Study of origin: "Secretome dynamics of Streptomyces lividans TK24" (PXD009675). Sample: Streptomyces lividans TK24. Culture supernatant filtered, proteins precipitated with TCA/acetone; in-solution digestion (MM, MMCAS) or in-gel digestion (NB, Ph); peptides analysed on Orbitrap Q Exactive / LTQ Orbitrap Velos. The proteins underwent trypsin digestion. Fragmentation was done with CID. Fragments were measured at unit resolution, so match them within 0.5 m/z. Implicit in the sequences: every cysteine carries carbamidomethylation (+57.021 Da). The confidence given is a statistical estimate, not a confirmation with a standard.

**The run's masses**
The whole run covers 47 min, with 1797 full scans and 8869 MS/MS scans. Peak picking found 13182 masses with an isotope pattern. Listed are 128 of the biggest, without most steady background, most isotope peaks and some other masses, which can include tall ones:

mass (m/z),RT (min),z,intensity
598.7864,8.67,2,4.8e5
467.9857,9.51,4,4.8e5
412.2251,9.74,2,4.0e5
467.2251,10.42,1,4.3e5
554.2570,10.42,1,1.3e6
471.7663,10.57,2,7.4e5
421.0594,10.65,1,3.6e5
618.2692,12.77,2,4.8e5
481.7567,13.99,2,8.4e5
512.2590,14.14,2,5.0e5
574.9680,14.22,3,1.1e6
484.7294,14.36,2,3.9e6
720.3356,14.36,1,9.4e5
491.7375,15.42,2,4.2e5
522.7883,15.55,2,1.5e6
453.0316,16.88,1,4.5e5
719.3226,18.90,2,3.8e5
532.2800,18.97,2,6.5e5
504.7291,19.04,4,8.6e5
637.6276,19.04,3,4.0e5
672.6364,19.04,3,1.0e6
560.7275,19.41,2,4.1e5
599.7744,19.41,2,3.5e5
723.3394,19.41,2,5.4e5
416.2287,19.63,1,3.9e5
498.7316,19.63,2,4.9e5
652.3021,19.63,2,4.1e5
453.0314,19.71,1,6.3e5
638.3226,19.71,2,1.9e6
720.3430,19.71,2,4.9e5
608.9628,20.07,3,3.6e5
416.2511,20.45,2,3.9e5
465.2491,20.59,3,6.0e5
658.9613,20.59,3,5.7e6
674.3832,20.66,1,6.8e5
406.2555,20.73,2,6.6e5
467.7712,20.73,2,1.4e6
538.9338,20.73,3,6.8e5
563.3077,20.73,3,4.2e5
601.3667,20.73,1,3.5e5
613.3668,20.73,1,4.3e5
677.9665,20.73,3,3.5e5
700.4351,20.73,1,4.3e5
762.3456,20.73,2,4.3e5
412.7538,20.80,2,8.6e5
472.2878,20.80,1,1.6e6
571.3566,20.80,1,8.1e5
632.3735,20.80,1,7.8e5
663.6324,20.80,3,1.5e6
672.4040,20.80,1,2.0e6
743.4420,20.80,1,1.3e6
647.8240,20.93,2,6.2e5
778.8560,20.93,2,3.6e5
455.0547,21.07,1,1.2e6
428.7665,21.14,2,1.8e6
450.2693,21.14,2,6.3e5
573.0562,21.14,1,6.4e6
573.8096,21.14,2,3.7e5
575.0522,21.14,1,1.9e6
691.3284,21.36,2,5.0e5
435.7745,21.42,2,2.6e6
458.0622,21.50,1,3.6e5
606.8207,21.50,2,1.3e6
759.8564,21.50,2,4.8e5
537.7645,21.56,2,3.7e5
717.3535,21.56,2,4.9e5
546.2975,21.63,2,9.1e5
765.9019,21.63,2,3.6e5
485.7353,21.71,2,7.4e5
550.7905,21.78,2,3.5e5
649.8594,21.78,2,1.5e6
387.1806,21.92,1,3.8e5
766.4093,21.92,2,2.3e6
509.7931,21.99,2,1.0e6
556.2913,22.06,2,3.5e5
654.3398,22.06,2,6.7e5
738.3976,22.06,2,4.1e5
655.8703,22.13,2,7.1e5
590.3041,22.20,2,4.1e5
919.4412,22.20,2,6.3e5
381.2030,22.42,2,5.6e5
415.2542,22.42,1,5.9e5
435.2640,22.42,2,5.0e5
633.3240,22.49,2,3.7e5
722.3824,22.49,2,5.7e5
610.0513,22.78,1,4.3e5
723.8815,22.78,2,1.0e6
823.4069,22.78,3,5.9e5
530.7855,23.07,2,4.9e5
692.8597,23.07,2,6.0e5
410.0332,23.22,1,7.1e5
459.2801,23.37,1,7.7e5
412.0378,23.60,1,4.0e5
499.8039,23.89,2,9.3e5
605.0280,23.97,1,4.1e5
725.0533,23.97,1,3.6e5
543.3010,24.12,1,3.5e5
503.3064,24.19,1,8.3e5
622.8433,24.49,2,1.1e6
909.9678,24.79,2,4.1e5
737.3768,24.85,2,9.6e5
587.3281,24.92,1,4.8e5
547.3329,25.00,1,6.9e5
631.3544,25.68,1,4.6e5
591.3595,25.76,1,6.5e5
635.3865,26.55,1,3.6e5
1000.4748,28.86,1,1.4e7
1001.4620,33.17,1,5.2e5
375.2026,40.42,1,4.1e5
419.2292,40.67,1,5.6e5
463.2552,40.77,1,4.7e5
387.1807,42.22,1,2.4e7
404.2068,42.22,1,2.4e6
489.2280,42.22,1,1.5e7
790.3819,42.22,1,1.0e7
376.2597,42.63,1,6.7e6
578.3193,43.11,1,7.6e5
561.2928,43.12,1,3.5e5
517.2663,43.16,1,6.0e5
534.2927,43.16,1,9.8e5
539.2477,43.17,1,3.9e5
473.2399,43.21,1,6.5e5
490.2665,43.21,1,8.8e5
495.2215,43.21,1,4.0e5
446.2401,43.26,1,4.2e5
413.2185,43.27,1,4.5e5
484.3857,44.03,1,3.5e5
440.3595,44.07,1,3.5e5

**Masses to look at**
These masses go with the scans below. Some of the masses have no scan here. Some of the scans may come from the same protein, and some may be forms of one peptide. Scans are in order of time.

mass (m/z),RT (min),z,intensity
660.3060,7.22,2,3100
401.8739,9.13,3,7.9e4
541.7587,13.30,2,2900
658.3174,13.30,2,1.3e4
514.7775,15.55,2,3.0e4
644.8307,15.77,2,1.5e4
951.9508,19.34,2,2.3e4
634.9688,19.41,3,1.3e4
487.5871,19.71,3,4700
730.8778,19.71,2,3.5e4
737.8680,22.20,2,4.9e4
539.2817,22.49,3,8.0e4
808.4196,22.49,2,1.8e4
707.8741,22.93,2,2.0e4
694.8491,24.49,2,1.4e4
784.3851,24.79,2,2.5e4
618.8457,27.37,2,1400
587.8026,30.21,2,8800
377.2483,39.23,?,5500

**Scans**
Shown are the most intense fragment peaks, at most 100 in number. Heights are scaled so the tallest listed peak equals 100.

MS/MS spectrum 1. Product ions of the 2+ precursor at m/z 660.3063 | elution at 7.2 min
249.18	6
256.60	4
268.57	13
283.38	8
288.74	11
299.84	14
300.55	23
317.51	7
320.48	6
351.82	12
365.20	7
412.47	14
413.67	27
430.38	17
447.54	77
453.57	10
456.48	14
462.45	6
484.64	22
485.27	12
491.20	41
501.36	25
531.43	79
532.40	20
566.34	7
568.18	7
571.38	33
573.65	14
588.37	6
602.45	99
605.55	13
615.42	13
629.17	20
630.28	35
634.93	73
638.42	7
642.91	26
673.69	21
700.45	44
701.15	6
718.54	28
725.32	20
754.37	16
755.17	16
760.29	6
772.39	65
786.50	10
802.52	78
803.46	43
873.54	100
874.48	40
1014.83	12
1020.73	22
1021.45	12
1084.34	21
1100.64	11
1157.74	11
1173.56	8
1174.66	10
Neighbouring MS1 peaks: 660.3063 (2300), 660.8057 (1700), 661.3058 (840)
Interpreted peaks: {"531.43": "y5", "602.45": "y6", "673.69": "y7", "802.52": "y8", "873.54": "y9", "1020.73": "y10", "568.18": "y11 2+", "300.55": "b3", "447.54": "b4", "718.54": "b7", "1173.56": "b12", "283.38": "b3-NH3", "430.38": "b4-NH3", "501.36": "b5-NH3", "700.45": "b7-H2O", "532.40": "y5 isotope", "803.46": "y8 isotope", "874.48": "y9 isotope"}
Best match: NANM[+15.9949]AEAANQAAK
Estimated confidence: near certain, 99%
Source protein: Secreted protein (SLIV_05455, A0ABN4DNC0)

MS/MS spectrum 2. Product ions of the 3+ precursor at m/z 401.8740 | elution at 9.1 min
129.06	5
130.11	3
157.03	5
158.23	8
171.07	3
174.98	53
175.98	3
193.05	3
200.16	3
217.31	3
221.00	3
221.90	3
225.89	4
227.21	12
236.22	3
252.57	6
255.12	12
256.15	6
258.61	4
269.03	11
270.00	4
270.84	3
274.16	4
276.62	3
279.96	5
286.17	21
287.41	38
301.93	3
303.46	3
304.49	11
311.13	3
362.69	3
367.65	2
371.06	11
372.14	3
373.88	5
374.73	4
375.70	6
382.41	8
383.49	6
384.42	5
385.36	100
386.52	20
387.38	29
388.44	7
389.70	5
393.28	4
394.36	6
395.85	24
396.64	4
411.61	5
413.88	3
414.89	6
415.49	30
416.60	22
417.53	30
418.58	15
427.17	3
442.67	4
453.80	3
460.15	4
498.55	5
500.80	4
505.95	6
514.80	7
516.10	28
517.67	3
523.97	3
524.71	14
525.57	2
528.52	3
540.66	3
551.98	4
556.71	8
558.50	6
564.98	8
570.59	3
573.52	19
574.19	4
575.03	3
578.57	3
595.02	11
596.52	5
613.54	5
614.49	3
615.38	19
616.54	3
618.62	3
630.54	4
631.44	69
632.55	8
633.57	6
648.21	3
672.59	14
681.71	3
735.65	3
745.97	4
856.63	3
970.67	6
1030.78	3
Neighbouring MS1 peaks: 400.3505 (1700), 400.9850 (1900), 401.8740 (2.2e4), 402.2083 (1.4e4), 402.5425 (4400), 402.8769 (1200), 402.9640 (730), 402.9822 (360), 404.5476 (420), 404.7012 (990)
Interpreted peaks: {"174.98": "y1", "304.49": "y2", "417.53": "y3", "573.52": "y4", "287.41": "y4 2+", "524.71": "y8 2+", "286.17": "b2", "415.49": "b3", "631.44": "b5", "385.36": "b6-H2O 2+", "387.38": "a3", "632.55": "b5 isotope"}
Best match: REETDRLER
Estimated confidence: near certain, 99%
Source protein: Secreted protein (SLIV_05455, A0ABN4DNC0)

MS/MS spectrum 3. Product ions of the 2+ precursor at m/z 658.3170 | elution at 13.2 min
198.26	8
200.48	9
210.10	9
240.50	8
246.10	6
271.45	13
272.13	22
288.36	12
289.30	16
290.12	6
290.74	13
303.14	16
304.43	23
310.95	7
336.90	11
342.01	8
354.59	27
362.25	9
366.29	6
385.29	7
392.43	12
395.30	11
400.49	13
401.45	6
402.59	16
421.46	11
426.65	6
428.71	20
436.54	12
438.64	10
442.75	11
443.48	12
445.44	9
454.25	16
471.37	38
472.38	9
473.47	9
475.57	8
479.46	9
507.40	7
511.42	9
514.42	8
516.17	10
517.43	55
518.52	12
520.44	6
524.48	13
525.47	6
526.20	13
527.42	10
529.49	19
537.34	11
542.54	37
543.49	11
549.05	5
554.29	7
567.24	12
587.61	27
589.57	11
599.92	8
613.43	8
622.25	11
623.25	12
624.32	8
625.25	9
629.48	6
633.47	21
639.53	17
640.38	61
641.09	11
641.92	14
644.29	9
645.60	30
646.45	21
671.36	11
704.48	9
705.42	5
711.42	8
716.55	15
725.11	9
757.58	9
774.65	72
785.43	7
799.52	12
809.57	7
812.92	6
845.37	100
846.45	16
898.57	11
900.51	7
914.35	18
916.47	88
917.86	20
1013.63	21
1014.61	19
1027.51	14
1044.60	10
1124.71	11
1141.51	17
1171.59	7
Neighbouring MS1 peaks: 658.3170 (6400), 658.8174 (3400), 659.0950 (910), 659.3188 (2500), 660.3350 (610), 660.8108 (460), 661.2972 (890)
Interpreted peaks: {"303.14": "y2", "517.43": "y4", "645.60": "y5", "774.65": "y6", "845.37": "y7", "916.47": "y8", "1044.60": "y9", "272.13": "b3", "471.37": "b5", "542.54": "b6", "671.36": "b7", "799.52": "b8", "914.35": "b9", "1013.63": "b10", "1141.51": "b11", "385.29": "y3-NH3", "454.25": "b5-NH3", "472.38": "b5 isotope", "518.52": "y4 isotope", "543.49": "b6 isotope", "846.45": "y7 isotope"}
Best match: AEAQAAEQDVQR
Estimated confidence: near certain, 99%
Source protein: Secreted protein (SLIV_05455, A0ABN4DNC0)

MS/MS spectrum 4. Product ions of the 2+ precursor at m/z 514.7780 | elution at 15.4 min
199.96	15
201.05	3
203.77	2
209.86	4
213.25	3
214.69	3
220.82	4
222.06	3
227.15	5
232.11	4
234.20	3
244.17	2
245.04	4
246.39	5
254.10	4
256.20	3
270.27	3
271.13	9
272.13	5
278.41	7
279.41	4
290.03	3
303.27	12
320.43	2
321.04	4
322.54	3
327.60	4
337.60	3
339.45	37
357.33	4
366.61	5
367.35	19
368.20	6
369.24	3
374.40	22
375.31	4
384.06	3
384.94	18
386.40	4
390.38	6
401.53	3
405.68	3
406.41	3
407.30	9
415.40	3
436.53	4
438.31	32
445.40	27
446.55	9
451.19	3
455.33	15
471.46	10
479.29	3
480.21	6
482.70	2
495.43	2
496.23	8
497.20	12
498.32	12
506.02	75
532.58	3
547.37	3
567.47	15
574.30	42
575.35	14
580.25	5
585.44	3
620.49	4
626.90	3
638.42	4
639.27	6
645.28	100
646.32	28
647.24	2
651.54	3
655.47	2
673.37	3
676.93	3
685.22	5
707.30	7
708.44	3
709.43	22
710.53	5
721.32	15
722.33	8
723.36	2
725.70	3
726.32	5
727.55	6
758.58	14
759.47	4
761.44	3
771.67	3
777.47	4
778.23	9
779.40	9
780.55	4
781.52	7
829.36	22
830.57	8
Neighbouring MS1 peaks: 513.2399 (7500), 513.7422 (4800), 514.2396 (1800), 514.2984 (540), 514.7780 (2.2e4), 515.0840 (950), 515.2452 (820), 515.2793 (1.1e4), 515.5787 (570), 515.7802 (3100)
Interpreted peaks: {"232.11": "y2", "303.27": "y3", "374.40": "y4", "445.40": "y5", "574.30": "y6", "645.28": "y7", "758.58": "y8", "829.36": "y9", "199.96": "b2", "271.13": "b3", "455.33": "b5", "655.47": "b7", "254.10": "b3-NH3", "367.35": "b4-NH3", "438.31": "b5-NH3", "567.47": "b6-NH3", "638.42": "b7-NH3", "709.43": "b8-NH3", "506.02": "precursor-H2O 2+", "368.20": "b4-NH3 isotope", "375.31": "y4 isotope", "446.55": "y5 isotope", "575.35": "y6 isotope", "646.32": "y7 isotope", "710.53": "b8-NH3 isotope", "759.47": "y8 isotope"}
Best match: QAAIAEAAAGR
Estimated confidence: near certain, 99%
Source protein: Secreted protein (SLIV_05455, A0ABN4DNC0)

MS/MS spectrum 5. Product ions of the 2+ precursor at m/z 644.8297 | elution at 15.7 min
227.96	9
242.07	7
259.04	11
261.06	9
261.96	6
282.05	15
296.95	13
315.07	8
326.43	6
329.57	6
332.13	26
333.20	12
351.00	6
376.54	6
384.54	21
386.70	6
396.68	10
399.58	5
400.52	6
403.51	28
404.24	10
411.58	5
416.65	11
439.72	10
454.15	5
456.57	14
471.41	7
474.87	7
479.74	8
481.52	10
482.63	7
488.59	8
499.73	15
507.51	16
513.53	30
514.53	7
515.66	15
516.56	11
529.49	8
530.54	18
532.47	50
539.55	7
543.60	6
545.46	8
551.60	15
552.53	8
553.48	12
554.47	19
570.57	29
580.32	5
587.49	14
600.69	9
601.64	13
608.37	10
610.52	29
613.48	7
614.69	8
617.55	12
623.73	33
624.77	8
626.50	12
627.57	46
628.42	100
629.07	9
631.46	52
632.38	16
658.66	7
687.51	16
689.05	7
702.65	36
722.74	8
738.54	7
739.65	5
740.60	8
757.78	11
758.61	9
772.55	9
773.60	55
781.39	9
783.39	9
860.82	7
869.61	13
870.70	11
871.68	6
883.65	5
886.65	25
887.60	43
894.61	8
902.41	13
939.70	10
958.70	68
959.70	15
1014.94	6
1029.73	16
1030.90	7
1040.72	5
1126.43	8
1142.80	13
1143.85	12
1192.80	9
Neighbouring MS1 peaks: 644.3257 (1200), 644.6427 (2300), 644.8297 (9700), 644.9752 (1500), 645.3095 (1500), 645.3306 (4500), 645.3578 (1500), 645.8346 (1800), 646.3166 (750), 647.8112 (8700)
Interpreted peaks: {"403.51": "y4", "532.47": "y5", "631.46": "y6", "702.65": "y7", "773.60": "y8", "887.60": "y9", "958.70": "y10", "1029.73": "y11", "515.66": "y11 2+", "601.64": "y13 2+", "587.49": "b7", "886.65": "b10", "1142.80": "b13", "613.48": "y6-H2O", "740.60": "b9-NH3", "939.70": "b11-H2O", "869.61": "b10-NH3 or y9-H2O", "632.38": "y6 isotope", "959.70": "y10 isotope", "1030.90": "y11 isotope"}
Best match: STAAANAAVEAANK
Estimated confidence: near certain, 99%
Source protein: Secreted protein (SLIV_05455, A0ABN4DNC0)

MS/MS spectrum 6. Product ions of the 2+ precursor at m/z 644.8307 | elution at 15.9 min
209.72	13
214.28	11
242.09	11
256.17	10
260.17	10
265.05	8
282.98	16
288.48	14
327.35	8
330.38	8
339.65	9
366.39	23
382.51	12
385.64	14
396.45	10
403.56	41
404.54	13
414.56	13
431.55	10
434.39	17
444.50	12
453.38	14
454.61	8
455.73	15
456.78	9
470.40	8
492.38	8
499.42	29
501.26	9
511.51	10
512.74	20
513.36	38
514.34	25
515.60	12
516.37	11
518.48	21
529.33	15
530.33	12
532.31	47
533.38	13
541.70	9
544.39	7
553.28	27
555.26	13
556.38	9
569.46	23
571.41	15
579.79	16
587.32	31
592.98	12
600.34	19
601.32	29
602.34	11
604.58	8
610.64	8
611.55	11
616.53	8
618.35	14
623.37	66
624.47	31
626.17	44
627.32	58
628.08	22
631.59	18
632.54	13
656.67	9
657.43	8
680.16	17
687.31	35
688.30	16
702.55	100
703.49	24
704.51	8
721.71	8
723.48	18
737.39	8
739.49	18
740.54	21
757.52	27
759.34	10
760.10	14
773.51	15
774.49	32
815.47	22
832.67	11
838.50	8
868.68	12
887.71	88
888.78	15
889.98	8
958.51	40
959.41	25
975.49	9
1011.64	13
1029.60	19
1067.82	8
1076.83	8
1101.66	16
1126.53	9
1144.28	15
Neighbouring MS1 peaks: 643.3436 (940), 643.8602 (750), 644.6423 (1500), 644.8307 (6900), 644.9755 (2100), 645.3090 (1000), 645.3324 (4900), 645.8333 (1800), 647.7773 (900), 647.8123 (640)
The same precursor as scan 5 and at about the same time. Recurring here: that scan's y4, y5, y6, y7, y8, y9, y10 and y11.
Interpreted peaks: {"403.56": "y4", "532.31": "y5", "631.59": "y6", "702.55": "y7", "773.51": "y8", "887.71": "y9", "444.50": "y9 2+", "958.51": "y10", "1029.60": "y11", "260.17": "b3", "587.32": "b7", "757.52": "b9", "242.09": "b3-H2O", "499.42": "b6-NH3", "569.46": "b7-H2O", "739.49": "b9-H2O", "740.54": "b9-NH3", "1011.64": "b12-NH3 or y11-H2O", "404.54": "y4 isotope", "533.38": "y5 isotope", "703.49": "y7 isotope", "888.78": "y9 isotope", "959.41": "y10 isotope"}
Best match: STAAANAAVEAANK
Estimated confidence: near certain, 99%
Source protein: Secreted protein (SLIV_05455, A0ABN4DNC0)

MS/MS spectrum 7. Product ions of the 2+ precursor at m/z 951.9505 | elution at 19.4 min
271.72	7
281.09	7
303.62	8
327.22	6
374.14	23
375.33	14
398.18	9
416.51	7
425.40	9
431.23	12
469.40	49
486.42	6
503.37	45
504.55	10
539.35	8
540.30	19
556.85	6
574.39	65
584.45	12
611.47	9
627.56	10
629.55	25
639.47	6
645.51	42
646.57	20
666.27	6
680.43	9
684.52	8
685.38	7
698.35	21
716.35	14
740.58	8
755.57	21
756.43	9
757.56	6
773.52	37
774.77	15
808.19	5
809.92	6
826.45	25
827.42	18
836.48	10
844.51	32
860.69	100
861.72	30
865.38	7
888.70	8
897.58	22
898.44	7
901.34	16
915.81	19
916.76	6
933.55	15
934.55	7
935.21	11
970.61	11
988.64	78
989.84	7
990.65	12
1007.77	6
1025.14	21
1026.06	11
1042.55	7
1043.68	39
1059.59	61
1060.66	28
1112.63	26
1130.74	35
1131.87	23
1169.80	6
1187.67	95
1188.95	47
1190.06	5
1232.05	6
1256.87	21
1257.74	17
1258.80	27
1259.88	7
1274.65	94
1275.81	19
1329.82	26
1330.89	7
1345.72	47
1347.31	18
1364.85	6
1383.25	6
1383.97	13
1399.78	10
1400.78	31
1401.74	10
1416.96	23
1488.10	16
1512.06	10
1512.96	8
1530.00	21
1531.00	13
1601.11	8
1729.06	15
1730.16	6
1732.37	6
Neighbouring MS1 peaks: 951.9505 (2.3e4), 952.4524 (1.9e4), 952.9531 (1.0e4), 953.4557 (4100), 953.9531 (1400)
Interpreted peaks: {"374.14": "y3", "503.37": "y4", "574.39": "y5", "645.51": "y6", "860.69": "y8", "988.64": "y9", "1059.59": "y10", "1130.74": "y11", "1187.67": "y12", "1274.65": "y13", "1345.72": "y14", "1416.96": "y15", "1488.10": "y16", "416.51": "b5", "629.55": "b8", "716.35": "b9", "844.51": "b11", "1043.68": "b13", "1258.80": "b15", "1329.82": "b16", "1400.78": "b17", "1530.00": "b18", "1601.11": "b19", "1729.06": "b20", "486.42": "y4-NH3", "627.56": "y6-H2O", "970.61": "y9-H2O", "1042.55": "y10-NH3", "1169.80": "y12-H2O", "1399.78": "y15-NH3", "327.22": "b4-H2O", "398.18": "b5-H2O", "469.40": "b6-H2O", "540.30": "b7-H2O", "611.47": "b8-H2O", "698.35": "b9-H2O", "826.45": "b11-H2O", "897.58": "b12-H2O", "755.57": "b10-H2O or y7-H2O", "773.52": "y7 or b10", "1112.63": "b14-H2O or y11-H2O", "504.55": "y4 isotope", "646.57": "y6 isotope", "861.72": "y8 isotope", "898.44": "b12-H2O isotope", "1060.66": "y10 isotope", "1131.87": "y11 isotope", "1259.88": "b15 isotope", "1275.81": "y13 isotope", "1330.89": "b16 isotope", "1401.74": "b17 isotope", "1531.00": "b18 isotope", "1730.16": "b20 isotope"}
Best match: ASADAAAASGAAQSQAAEAQR
Estimated confidence: near certain, 99%
Source protein: Secreted protein (SLIV_05455, A0ABN4DNC0)

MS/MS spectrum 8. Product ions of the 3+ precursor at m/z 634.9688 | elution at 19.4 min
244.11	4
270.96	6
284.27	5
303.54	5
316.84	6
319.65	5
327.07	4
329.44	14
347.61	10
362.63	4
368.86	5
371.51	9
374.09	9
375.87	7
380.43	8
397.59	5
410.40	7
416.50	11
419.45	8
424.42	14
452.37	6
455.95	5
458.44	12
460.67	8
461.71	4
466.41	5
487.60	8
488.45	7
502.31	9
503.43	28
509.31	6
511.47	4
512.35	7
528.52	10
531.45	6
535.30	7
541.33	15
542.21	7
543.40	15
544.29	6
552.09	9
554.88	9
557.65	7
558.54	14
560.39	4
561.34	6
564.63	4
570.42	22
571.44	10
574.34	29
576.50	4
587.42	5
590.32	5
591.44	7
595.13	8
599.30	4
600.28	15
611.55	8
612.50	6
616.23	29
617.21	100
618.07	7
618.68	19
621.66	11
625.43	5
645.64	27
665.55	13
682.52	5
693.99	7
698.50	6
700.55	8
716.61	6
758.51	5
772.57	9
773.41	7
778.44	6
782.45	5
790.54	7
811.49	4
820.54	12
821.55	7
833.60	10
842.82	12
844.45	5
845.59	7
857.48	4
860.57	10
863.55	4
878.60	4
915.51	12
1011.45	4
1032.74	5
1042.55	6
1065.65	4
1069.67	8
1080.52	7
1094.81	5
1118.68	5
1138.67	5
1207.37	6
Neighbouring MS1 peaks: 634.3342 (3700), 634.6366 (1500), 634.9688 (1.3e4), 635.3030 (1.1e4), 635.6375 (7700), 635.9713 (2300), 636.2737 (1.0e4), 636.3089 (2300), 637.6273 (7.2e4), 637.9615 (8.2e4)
Same neutral mass as scan 7, in a different charge state and at about the same time. The peaks in common include that scan's b5, b9, b11, y4, y5, y6 and y8.
Interpreted peaks: {"503.43": "y4", "574.34": "y5", "645.64": "y6", "860.57": "y8", "416.50": "b5", "558.54": "b7", "716.61": "b9", "844.45": "b11", "915.51": "b12", "458.44": "b12 2+", "665.55": "b16 2+", "698.50": "b9-H2O"}
Best match: ASADAAAASGAAQSQAAEAQR
Estimated confidence: near certain, 99%
Source protein: Secreted protein (SLIV_05455, A0ABN4DNC0)

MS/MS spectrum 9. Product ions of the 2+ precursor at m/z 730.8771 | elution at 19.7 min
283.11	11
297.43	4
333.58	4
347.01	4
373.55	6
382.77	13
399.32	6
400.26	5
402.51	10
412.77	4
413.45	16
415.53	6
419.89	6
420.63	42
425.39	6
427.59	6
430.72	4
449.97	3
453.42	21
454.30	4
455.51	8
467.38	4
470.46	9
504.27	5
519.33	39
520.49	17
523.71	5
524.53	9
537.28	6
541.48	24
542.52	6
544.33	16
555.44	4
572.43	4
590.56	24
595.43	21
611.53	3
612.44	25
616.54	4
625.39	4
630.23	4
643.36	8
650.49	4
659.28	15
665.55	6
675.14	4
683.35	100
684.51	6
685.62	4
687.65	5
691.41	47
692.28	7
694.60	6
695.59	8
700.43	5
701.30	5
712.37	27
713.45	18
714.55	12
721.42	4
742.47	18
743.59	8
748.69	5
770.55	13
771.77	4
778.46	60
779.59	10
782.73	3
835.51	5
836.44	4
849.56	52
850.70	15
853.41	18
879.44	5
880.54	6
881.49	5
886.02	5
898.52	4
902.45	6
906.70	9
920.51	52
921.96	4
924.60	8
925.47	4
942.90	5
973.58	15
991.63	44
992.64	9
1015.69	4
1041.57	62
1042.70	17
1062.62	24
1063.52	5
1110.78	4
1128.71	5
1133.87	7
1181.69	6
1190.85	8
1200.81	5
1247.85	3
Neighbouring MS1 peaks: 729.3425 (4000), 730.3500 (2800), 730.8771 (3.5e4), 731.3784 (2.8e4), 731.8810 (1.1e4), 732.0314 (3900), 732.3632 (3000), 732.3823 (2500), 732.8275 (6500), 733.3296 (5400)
Interpreted peaks: {"519.33": "y5", "590.56": "y6", "691.41": "y7", "778.46": "y8", "849.56": "y9", "920.51": "y10", "991.63": "y11", "1062.62": "y12", "399.32": "b5", "541.48": "b7", "612.44": "b8", "683.35": "b9", "770.55": "b10", "1041.57": "b13", "1128.71": "b14", "572.43": "y6-H2O", "902.45": "y10-H2O", "973.58": "y11-H2O", "453.42": "b6-NH3", "595.43": "b8-NH3", "853.41": "b11-H2O", "924.60": "b12-H2O", "1181.69": "b15-H2O", "742.47": "a10", "454.30": "b6-NH3 isotope", "520.49": "y5 isotope", "542.52": "b7 isotope", "684.51": "b9 isotope", "692.28": "y7 isotope", "779.59": "y8 isotope", "850.70": "y9 isotope", "992.64": "y11 isotope", "1042.70": "b13 isotope", "1063.52": "y12 isotope"}
Best match: AAQGAAAAASTAVSASR
Estimated confidence: near certain, 99%
Source protein: Secreted protein (SLIV_05455, A0ABN4DNC0)

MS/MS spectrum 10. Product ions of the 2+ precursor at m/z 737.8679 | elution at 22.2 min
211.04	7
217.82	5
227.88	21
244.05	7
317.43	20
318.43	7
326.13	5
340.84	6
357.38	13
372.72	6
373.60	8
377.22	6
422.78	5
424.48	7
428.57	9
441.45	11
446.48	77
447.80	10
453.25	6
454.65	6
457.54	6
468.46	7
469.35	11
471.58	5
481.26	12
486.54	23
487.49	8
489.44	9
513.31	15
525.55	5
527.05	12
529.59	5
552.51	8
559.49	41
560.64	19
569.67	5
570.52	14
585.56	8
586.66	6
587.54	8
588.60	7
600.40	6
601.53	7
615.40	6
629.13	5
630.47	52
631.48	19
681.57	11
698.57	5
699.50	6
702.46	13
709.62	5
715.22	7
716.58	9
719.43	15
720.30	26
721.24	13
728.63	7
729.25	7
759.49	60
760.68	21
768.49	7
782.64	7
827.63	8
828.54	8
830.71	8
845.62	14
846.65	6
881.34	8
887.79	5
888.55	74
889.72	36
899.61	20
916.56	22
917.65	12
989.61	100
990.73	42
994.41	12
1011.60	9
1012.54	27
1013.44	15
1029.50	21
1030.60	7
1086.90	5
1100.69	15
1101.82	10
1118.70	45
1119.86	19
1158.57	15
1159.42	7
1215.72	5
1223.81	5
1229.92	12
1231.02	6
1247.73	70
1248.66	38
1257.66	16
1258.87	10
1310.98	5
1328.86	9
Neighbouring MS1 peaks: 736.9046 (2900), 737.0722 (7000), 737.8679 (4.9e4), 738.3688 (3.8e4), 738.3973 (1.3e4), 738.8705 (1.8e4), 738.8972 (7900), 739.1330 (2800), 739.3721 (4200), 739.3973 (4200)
Interpreted peaks: {"317.43": "y3", "446.48": "y4", "559.49": "y5", "630.47": "y6", "759.49": "y7", "888.55": "y8", "989.61": "y9", "1118.70": "y10", "1247.73": "y11", "681.57": "y12 2+", "357.38": "b3", "916.56": "b8", "1029.50": "b9", "1158.57": "b10", "1257.66": "b11", "1328.86": "b12", "1100.69": "y10-H2O", "468.46": "b4-H2O", "469.35": "b4-NH3", "1011.60": "b9-H2O", "1012.54": "b9-NH3", "560.64": "y5 isotope", "631.48": "y6 isotope", "760.68": "y7 isotope", "889.72": "y8 isotope", "917.65": "b8 isotope", "990.73": "y9 isotope", "1013.44": "b9-NH3 isotope", "1030.60": "b9 isotope", "1101.82": "y10-H2O isotope", "1119.86": "y10 isotope", "1159.42": "b10 isotope", "1248.66": "y11 isotope"}
Best match: LNEETEEAIEVAK
Estimated confidence: near certain, 99%
Source protein: Secreted protein (SLIV_05455, A0ABN4DNC0)

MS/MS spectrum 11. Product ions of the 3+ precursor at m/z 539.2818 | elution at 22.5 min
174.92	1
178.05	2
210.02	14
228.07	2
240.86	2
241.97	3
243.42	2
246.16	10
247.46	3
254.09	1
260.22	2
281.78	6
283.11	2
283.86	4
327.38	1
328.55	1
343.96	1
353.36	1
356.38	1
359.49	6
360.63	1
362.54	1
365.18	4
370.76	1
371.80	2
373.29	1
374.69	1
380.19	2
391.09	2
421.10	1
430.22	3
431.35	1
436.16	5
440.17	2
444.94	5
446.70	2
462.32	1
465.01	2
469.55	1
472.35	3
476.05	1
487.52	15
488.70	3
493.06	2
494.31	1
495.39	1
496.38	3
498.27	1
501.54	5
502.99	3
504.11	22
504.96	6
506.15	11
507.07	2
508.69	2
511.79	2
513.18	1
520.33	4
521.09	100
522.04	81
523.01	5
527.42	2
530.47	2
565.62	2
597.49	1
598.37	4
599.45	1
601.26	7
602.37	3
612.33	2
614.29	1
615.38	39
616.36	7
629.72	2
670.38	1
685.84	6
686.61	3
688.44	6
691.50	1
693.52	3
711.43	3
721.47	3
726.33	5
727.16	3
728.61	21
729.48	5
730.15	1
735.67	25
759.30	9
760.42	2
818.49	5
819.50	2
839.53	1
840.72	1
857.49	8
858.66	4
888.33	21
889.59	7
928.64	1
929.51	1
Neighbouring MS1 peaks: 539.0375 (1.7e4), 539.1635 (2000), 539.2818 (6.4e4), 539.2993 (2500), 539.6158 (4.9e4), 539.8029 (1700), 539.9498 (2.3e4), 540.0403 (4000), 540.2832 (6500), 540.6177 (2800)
Interpreted peaks: {"246.16": "y2", "487.52": "y4", "615.38": "y5", "728.61": "y6", "857.49": "y7", "472.35": "b4", "601.26": "b5", "759.30": "b7", "888.33": "b8", "735.67": "b13 2+", "598.37": "y5-NH3", "711.43": "y6-NH3", "488.70": "y4 isotope", "599.45": "y5-NH3 isotope", "602.37": "b5 isotope", "616.36": "y5 isotope", "729.48": "y6 isotope", "760.42": "b7 isotope", "858.66": "y7 isotope"}
Best match: ARDEESAEIQQLVK
Estimated confidence: near certain, 99%
Source protein: Secreted protein (SLIV_05455, A0ABN4DNC0)

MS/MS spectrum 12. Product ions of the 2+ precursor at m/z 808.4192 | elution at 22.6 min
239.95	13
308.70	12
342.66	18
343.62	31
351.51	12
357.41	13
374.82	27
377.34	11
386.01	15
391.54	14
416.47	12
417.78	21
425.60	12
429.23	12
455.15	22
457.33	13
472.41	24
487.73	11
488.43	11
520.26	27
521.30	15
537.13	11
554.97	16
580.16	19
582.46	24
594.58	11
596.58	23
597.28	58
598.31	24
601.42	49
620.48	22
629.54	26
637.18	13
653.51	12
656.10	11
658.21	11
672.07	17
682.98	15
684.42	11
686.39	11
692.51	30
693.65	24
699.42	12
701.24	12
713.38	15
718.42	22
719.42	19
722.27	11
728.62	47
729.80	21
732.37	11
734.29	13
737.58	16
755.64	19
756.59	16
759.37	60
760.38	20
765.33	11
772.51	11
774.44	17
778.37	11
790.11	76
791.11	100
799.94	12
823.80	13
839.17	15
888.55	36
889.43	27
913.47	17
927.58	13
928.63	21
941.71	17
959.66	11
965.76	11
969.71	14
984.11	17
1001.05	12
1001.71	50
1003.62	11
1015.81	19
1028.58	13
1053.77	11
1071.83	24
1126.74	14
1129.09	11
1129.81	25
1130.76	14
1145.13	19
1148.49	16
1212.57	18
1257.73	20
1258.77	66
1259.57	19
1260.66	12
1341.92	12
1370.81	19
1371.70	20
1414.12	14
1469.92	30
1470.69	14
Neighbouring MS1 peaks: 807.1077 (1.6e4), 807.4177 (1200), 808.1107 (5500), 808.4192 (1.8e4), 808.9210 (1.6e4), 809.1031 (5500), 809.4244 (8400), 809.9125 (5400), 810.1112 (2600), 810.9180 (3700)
The same neutral mass as scan 11, in a different charge state and at about the same time. Recurring here: that scan's b4, b5, b7, b8 and y6.
Interpreted peaks: {"728.62": "y6", "928.63": "y8", "1015.81": "y9", "472.41": "b4", "601.42": "b5", "759.37": "b7", "888.55": "b8", "1001.71": "b9", "1257.73": "b11", "1370.81": "b12", "1469.92": "b13", "1126.74": "y10-H2O", "729.80": "y6 isotope", "760.38": "b7 isotope"}
Best match: ARDEESAEIQQLVK
Estimated confidence: near certain, 99%
Source protein: Secreted protein (SLIV_05455, A0ABN4DNC0)

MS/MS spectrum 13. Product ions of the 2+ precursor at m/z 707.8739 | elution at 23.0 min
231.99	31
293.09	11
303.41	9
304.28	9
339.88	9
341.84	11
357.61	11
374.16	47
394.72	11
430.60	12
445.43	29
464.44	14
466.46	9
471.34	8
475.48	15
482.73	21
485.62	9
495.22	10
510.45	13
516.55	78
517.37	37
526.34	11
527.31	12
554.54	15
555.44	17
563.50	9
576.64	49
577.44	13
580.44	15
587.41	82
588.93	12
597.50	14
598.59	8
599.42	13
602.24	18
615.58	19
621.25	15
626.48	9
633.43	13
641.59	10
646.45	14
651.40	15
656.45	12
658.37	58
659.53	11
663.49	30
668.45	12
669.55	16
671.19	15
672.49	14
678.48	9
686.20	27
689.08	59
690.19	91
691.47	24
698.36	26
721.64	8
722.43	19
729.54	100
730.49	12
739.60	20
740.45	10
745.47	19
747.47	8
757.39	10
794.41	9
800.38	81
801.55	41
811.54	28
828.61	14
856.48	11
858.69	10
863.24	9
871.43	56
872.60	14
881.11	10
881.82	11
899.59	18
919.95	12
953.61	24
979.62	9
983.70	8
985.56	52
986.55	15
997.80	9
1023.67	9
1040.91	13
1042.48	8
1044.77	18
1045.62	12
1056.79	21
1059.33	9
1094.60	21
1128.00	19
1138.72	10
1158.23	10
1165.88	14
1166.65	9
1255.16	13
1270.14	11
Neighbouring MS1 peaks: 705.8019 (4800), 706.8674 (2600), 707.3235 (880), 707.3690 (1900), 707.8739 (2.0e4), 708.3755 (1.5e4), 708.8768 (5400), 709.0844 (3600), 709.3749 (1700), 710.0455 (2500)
Interpreted peaks: {"231.99": "y2", "374.16": "y4", "445.43": "y5", "516.55": "y6", "587.41": "y7", "658.37": "y8", "729.54": "y9", "800.38": "y10", "871.43": "y11", "985.56": "y12", "757.39": "b9", "899.59": "b11", "526.34": "b6-H2O", "527.31": "b6-NH3", "668.45": "b8-H2O", "1094.60": "b14-H2O", "659.53": "y8 isotope", "730.49": "y9 isotope", "801.55": "y10 isotope", "872.60": "y11 isotope", "986.55": "y12 isotope"}
Best match: SVTAANAAAAAAAAAGR
Estimated confidence: near certain, 99%
Source protein: Secreted protein (SLIV_05455, A0ABN4DNC0)

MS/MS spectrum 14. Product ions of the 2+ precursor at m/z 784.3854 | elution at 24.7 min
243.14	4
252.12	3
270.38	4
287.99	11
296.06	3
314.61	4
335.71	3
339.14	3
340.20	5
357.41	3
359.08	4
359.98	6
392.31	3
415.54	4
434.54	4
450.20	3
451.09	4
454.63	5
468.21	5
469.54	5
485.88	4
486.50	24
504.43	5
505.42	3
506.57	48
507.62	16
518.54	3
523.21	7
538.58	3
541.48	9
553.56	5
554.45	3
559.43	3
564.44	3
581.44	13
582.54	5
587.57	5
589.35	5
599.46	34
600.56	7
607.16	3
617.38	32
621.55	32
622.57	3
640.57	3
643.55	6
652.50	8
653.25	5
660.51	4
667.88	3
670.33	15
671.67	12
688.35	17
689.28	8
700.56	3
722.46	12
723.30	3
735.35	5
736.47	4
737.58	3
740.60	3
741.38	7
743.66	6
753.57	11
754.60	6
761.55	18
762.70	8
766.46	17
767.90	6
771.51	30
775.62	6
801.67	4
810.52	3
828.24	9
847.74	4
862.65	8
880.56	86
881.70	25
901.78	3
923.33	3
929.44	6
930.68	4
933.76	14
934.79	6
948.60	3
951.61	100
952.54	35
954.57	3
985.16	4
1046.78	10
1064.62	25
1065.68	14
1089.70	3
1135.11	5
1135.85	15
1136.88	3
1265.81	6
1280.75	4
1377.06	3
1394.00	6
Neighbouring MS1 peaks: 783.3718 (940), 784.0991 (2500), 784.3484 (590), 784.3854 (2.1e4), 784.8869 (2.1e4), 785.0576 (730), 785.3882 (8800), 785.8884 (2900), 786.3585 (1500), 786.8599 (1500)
Interpreted peaks: {"506.57": "y4", "621.55": "y5", "722.46": "y6", "880.56": "y8", "951.61": "y9", "1064.62": "y10", "1135.85": "y11", "504.43": "b5", "617.38": "b6", "688.35": "b7", "1280.75": "b13", "270.38": "y2-H2O", "862.65": "y8-H2O", "1046.78": "y10-H2O", "486.50": "b5-H2O", "599.46": "b6-H2O", "670.33": "b7-H2O", "771.51": "b8-H2O", "929.44": "b10-H2O", "589.35": "a6", "761.55": "y7-H2O or a8", "507.62": "y4 isotope", "600.56": "b6-H2O isotope", "622.57": "y5 isotope", "689.28": "b7 isotope", "723.30": "y6 isotope", "881.70": "y8 isotope", "952.54": "y9 isotope", "1065.68": "y10 isotope", "1136.88": "y11 isotope"}
Best match: ESSEALATGTDFALR
Estimated confidence: near certain, 99%
Source protein: Secreted protein (SLIV_05455, A0ABN4DNC0)

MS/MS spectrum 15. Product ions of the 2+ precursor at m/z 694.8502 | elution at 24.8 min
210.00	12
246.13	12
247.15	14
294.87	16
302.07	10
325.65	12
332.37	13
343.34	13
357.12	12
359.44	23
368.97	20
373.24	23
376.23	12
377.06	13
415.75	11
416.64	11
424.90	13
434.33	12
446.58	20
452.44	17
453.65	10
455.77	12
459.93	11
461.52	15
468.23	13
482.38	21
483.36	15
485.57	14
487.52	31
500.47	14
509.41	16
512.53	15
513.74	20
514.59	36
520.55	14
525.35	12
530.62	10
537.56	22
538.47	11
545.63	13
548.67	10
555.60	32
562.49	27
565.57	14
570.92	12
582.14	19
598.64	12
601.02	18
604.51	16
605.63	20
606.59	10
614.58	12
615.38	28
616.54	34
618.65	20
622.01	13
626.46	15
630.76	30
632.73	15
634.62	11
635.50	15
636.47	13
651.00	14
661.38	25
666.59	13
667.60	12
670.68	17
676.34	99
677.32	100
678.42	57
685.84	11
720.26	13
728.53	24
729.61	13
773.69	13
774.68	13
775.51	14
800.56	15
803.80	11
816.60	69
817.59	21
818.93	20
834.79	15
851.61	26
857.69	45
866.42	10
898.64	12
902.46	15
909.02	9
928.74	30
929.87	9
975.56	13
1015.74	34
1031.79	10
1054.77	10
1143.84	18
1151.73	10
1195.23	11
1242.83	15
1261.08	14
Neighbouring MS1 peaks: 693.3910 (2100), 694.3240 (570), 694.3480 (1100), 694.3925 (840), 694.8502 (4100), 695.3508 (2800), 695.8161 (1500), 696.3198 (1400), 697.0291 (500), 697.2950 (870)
Relative to scan 11, the neutral mass is about 227.14 Da lighter. Recurring here: that scan's y4, y6 and y7. Shifted by that mass: that scan's b8 to 661.38 (b6 here).
Interpreted peaks: {"359.44": "y3", "487.52": "y4", "728.53": "y6", "857.69": "y7", "928.74": "y8", "1015.74": "y9", "661.38": "b6", "902.46": "b8", "1242.83": "b11", "729.61": "y6 isotope", "929.87": "y8 isotope"}
Best match: DEESAEIQQLVK
Estimated confidence: near certain, 99%
Source protein: Secreted protein (SLIV_05455, A0ABN4DNC0)

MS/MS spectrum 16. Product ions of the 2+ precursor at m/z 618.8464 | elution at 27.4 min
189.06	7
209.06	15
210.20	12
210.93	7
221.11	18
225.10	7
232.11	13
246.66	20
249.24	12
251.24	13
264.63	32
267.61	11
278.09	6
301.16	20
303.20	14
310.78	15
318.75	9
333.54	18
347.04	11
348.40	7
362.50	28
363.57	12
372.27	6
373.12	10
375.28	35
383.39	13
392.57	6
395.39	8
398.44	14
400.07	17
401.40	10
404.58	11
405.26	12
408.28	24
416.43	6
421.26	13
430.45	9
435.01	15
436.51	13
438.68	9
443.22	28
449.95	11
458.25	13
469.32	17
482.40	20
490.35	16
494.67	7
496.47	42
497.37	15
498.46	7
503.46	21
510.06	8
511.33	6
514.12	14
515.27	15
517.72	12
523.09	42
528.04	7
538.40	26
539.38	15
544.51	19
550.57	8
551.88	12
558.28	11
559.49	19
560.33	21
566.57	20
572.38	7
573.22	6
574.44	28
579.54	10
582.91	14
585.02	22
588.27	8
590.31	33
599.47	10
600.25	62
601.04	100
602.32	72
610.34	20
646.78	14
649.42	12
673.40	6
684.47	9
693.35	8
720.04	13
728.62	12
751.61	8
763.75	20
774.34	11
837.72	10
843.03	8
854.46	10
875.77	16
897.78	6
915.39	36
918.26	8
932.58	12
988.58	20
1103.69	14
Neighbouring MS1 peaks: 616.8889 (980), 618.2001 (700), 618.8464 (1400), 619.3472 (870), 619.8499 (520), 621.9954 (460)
Interpreted peaks: none made
Best match: no confident match

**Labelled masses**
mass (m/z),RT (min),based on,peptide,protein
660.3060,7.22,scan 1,NANM[+15.9949]AEAANQAAK,Secreted protein (A0ABN4DNC0)
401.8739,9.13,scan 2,REETDRLER,Secreted protein (A0ABN4DNC0)
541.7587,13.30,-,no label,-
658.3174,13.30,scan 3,AEAQAAEQDVQR,Secreted protein (A0ABN4DNC0)
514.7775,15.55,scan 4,QAAIAEAAAGR,Secreted protein (A0ABN4DNC0)
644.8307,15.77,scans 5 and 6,STAAANAAVEAANK,Secreted protein (A0ABN4DNC0)
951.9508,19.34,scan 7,ASADAAAASGAAQSQAAEAQR,Secreted protein (A0ABN4DNC0)
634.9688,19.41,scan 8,ASADAAAASGAAQSQAAEAQR,Secreted protein (A0ABN4DNC0)
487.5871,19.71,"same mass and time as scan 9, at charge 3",AAQGAAAAASTAVSASR,Secreted protein (A0ABN4DNC0)
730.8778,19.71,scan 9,AAQGAAAAASTAVSASR,Secreted protein (A0ABN4DNC0)
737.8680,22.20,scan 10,LNEETEEAIEVAK,Secreted protein (A0ABN4DNC0)
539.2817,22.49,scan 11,ARDEESAEIQQLVK,Secreted protein (A0ABN4DNC0)
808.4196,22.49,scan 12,ARDEESAEIQQLVK,Secreted protein (A0ABN4DNC0)
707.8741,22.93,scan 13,SVTAANAAAAAAAAAGR,Secreted protein (A0ABN4DNC0)
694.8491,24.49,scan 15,DEESAEIQQLVK,Secreted protein (A0ABN4DNC0)
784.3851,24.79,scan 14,ESSEALATGTDFALR,Secreted protein (A0ABN4DNC0)
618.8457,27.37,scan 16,no label,-
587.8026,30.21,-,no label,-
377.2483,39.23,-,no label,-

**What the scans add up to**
- Scans 1, 2, 3, 4, 5, 6, 7, 8, 9, 10, 11, 12, 13, 14 and 15: 12 peptides of Secreted protein (SLIV_05455, A0ABN4DNC0). These scans cover residues 164-178, 237-250, 289-300, 311-327, 336-352, 367-379, 425-456, 513-526, 549-561 and 565-573 of its 1172 residues.